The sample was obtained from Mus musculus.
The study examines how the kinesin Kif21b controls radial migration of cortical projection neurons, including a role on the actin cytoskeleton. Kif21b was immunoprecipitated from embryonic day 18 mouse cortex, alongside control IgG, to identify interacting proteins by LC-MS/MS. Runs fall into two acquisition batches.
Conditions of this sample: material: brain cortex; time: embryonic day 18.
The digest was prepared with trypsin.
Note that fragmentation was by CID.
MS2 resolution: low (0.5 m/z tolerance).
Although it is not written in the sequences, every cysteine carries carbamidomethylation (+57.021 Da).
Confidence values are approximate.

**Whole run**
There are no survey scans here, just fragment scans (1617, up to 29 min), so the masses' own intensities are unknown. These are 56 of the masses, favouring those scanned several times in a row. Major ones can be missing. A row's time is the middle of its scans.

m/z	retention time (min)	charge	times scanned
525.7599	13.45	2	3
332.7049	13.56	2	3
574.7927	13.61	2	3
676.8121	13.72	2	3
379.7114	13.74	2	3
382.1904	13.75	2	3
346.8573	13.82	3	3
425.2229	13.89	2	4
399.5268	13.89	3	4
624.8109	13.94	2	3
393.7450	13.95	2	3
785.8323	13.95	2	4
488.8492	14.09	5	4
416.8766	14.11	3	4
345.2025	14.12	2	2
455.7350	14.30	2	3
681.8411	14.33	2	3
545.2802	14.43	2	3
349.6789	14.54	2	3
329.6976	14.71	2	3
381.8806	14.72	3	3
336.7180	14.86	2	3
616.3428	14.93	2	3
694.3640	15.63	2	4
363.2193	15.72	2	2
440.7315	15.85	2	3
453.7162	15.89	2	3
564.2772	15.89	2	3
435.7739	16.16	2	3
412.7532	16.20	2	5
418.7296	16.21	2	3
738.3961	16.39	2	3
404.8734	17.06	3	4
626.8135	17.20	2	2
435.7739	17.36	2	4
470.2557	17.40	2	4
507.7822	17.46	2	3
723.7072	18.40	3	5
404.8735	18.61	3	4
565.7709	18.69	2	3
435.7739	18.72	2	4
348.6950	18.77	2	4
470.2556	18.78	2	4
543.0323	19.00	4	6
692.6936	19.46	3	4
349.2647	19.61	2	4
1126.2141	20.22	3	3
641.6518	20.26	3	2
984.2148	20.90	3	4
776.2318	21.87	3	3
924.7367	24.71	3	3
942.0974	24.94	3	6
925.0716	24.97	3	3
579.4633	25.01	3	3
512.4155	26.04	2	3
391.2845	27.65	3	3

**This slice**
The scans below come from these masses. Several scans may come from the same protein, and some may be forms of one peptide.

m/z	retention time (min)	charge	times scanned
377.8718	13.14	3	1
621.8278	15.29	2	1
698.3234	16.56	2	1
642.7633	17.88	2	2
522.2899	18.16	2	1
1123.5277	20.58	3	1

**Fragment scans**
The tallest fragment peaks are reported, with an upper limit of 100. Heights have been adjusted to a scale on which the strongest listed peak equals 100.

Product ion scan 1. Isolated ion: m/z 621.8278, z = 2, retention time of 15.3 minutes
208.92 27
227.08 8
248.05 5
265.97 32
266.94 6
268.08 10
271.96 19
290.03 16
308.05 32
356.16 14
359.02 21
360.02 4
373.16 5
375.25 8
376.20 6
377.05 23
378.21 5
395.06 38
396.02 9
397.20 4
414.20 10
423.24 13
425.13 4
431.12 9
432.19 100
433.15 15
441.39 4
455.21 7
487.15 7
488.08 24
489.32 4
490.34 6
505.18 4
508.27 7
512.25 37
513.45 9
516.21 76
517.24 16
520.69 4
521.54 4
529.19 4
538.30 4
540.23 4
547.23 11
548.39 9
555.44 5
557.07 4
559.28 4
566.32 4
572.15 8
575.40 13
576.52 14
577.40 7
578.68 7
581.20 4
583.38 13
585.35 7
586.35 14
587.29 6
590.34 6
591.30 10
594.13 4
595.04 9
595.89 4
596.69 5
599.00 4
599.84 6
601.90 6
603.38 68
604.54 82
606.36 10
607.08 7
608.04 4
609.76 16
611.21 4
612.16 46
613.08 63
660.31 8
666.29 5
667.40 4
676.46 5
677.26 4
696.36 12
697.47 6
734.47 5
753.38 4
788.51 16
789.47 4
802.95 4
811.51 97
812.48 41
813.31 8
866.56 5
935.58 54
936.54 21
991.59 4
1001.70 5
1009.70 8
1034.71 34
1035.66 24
Top candidate: AHVFQIDPSTK, probability 99%
Ions assigned: [(308.05, "b3"), (395.06, "y7(2+)"), (432.19, "y4"), (433.15, "y4 M+1"), (547.23, "y5"), (566.32, "b5-NH3"), (583.38, "b5"), (586.35, "y10(2+)"), (613.08, "precursor-H2O(2+)"), (660.31, "y6"), (696.36, "b6"), (697.47, "b6 M+1"), (788.51, "y7"), (789.47, "y7 M+1"), (811.51, "b7"), (812.48, "b7 M+1"), (935.58, "y8"), (936.54, "y8 M+1"), (1034.71, "y9"), (1035.66, "y9 M+1")]

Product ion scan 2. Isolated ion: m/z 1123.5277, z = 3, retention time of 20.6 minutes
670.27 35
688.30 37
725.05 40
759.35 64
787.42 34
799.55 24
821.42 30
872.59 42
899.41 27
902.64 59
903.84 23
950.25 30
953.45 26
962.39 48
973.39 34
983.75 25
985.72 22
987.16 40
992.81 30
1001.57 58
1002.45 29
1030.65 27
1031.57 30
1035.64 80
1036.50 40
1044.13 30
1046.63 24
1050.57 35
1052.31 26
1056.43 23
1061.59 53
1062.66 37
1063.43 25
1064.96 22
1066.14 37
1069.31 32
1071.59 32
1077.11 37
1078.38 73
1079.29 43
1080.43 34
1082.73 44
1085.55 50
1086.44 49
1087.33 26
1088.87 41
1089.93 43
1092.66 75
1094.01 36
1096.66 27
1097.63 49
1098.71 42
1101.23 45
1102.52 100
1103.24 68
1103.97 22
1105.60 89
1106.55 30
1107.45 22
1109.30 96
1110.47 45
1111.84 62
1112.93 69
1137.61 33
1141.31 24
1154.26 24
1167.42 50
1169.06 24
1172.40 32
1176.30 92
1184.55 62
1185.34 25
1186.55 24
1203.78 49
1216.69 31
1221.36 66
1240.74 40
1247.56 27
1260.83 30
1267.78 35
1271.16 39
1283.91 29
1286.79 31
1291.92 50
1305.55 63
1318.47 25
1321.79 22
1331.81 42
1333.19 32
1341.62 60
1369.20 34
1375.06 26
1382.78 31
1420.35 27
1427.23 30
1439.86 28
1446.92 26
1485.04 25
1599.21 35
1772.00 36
Top candidate: EVTCVVVDVSQDDPEVQFTWYINNEQVR, probability 99%
Ions assigned: [(688.30, "b6"), (759.35, "y6"), (787.42, "b7"), (799.55, "y12(2+)"), (872.59, "y7"), (902.64, "b8"), (962.39, "y15(2+)"), (1001.57, "b9"), (1002.45, "b9 M+1"), (1035.64, "y8"), (1036.50, "y8 M+1"), (1077.11, "y17(2+)"), (1141.31, "y18(2+)"), (1184.55, "y19(2+)"), (1216.69, "b11"), (1291.92, "y21(2+)"), (1331.81, "b12"), (1341.62, "y22(2+)"), (1446.92, "b13"), (1772.00, "b16")]

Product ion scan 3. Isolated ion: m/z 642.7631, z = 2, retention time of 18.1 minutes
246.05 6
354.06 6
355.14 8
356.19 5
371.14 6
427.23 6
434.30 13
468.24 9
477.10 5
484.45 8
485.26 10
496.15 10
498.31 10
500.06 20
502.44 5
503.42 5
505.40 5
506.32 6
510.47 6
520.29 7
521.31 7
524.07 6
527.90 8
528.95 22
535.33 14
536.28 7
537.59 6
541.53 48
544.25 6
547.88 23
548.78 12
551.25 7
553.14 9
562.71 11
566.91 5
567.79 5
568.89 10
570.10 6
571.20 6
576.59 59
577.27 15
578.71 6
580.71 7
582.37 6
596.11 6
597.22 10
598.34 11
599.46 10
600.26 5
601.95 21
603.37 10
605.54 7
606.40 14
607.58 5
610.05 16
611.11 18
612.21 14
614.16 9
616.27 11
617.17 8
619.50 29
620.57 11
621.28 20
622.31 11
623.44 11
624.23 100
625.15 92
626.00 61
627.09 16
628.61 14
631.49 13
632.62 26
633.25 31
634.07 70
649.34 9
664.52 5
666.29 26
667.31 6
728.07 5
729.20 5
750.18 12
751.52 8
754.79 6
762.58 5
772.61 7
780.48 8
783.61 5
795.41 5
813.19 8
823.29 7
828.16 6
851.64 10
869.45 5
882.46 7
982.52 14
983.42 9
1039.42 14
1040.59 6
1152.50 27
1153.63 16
Top candidate: MGQM(+15.99)AMGGAMGIN, probability 85% / M(+15.99)GQMAMGGAMGIN, probability 5% / MGQMAM(+15.99)GGAMGIN, probability 5%
Ions assigned (best match): [(434.30, "y4"), (505.40, "y5"), (535.33, "b5"), (536.28, "b5 M+1"), (619.50, "y7"), (620.57, "y7 M+1"), (634.07, "precursor-H2O(2+)"), (649.34, "b6-NH3"), (666.29, "b6"), (667.31, "b6 M+1"), (780.48, "b8"), (982.52, "b10"), (983.42, "b10 M+1"), (1039.42, "b11"), (1040.59, "b11 M+1"), (1152.50, "b12")]

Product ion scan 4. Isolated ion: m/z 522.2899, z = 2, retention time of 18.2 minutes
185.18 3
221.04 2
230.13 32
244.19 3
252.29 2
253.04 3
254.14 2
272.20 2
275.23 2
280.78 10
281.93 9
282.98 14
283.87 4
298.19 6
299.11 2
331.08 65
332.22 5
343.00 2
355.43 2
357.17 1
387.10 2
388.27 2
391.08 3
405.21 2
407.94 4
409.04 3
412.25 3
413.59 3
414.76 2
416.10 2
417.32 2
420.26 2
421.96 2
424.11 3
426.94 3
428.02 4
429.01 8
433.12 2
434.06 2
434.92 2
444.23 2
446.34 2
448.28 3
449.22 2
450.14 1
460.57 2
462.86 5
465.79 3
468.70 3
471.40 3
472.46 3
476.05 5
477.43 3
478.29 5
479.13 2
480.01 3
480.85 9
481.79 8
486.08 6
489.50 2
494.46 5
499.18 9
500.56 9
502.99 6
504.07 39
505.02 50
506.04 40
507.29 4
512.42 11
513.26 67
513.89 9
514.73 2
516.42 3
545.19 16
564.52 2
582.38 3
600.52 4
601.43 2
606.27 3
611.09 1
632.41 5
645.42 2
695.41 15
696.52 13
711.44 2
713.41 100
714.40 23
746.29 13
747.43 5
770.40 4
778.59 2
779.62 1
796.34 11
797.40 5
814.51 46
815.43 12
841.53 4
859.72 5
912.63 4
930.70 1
Top candidate: AIINSTITPN, probability 99%
Ions assigned: [(185.18, "b2"), (230.13, "y2"), (298.19, "b3"), (331.08, "y3"), (412.25, "b4"), (444.23, "y4"), (499.18, "b5"), (513.26, "precursor-H2O(2+)"), (545.19, "y5"), (695.41, "b7-H2O"), (713.41, "b7"), (714.40, "b7 M+1"), (746.29, "y7"), (747.43, "y7 M+1"), (796.34, "b8-H2O"), (814.51, "b8"), (815.43, "b8 M+1")]

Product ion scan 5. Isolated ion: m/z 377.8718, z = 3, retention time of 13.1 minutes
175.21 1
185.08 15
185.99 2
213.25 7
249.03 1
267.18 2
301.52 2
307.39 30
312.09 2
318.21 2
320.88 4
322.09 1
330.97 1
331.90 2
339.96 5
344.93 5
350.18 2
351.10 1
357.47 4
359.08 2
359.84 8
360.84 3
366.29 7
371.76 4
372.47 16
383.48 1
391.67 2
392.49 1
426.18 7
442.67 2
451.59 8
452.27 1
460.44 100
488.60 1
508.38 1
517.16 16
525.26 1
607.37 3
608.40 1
Top candidate: (+42.01)-IGVNSVQSASK, probability 70%
Ions assigned: [(185.08, "a2"), (213.25, "b2"), (312.09, "b3"), (426.18, "b4"), (460.44, "y9(2+)")]

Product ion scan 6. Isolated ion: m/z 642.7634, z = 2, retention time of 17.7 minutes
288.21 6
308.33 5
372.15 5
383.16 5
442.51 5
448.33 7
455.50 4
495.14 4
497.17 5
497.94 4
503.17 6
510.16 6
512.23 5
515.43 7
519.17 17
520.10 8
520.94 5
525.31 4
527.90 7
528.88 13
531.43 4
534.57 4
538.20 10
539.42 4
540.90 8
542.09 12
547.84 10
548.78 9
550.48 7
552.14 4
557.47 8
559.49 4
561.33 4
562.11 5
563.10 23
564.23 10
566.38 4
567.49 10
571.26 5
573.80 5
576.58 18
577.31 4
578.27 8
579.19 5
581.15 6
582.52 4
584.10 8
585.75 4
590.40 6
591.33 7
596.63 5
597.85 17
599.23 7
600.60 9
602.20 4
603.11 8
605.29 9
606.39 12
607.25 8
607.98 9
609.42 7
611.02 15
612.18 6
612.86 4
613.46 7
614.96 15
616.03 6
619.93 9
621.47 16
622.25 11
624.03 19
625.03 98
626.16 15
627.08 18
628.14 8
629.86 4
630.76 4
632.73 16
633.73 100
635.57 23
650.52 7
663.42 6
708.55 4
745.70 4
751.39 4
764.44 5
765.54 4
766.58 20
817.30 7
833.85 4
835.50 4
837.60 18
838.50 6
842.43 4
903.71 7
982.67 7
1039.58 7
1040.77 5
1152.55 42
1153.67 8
The same precursor as scan 3 and at about the same time. A modification may sit on another residue here, which would move the fragments between the two sites. Recurring here: scan 3's b10, b11 and b12.
Top candidate: MGQMAMGGAM(+15.99)GIN, probability 99%
Ions assigned: [(448.33, "b4"), (519.17, "b5"), (520.10, "b5 M+1"), (633.73, "precursor-H2O(2+)"), (635.57, "y7"), (650.52, "b6"), (764.44, "b8"), (766.58, "y8"), (835.50, "b9"), (837.60, "y9"), (838.50, "y9 M+1"), (982.67, "b10"), (1039.58, "b11"), (1040.77, "b11 M+1"), (1152.55, "b12")]

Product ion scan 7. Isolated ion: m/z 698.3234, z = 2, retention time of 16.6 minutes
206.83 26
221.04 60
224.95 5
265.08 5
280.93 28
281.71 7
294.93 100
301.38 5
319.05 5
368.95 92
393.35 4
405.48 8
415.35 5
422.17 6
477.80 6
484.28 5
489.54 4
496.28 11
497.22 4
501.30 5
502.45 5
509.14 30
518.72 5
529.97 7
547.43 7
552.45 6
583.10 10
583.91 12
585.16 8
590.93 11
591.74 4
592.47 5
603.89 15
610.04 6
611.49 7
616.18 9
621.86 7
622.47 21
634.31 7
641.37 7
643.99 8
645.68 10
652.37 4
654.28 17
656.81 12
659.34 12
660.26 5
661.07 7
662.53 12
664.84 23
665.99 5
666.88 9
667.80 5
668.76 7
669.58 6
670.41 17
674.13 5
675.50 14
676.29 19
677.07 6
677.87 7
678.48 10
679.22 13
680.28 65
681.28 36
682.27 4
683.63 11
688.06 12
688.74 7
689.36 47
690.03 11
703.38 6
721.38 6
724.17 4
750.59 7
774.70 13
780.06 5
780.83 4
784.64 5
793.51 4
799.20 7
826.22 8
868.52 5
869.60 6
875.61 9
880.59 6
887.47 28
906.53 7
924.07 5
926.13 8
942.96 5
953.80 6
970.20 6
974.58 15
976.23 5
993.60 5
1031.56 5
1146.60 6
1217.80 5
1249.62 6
Top candidate: TLTSSGQVISGDAC, probability 99%
Ions assigned: [(422.17, "y4"), (509.14, "y5"), (547.43, "b6"), (622.47, "y6"), (675.50, "b7"), (689.36, "precursor-H2O(2+)"), (703.38, "y7-H2O"), (721.38, "y7"), (774.70, "b8"), (869.60, "b9-H2O"), (887.47, "b9"), (906.53, "y9"), (974.58, "b10"), (993.60, "y10"), (1031.56, "b11"), (1146.60, "b12"), (1217.80, "b13")]

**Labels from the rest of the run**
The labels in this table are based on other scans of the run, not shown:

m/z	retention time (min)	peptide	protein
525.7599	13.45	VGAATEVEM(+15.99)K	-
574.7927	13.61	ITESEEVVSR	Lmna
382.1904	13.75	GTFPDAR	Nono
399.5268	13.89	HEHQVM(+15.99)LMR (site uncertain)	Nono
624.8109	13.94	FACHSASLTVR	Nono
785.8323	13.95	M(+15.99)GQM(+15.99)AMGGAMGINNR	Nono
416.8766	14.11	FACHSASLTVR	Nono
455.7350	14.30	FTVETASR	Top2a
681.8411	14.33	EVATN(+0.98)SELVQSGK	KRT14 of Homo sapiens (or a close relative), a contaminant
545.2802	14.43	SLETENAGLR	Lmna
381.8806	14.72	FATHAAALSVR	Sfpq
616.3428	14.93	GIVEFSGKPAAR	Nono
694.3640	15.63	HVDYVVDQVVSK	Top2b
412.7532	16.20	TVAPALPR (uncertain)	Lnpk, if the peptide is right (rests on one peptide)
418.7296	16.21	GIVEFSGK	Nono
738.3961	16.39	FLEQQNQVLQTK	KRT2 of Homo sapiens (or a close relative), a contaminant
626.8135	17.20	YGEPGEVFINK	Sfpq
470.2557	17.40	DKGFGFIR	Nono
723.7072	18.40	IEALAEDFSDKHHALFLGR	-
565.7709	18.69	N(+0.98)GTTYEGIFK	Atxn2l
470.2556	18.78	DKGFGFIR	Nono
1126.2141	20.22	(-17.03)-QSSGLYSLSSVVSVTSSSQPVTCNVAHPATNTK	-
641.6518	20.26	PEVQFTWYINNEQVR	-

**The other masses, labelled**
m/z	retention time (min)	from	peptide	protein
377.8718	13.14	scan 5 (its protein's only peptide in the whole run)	(+42.01)-IGVNSVQSASK (uncertain)	Psd3, if the peptide is right (rests on one peptide)
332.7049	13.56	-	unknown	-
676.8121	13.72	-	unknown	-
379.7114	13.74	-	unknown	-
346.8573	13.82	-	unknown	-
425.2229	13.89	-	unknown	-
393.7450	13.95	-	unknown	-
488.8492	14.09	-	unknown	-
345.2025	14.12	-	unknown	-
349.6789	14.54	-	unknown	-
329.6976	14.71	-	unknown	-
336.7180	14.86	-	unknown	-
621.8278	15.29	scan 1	AHVFQIDPSTK	Homer2
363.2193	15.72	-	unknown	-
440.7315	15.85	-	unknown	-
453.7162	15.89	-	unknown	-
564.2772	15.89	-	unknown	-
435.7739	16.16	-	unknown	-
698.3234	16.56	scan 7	TLTSSGQVISGDAC	Kif21b
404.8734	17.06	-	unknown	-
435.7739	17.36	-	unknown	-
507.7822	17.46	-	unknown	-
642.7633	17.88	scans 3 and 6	MGQMAMGGAM(+15.99)GIN	Nono
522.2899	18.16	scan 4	AIINSTITPN	Homer1
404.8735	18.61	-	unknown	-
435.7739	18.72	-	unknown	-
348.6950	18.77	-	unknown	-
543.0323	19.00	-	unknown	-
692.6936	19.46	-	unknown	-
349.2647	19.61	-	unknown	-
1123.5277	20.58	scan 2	EVTCVVVDVSQDDPEVQFTWYINNEQVR	-
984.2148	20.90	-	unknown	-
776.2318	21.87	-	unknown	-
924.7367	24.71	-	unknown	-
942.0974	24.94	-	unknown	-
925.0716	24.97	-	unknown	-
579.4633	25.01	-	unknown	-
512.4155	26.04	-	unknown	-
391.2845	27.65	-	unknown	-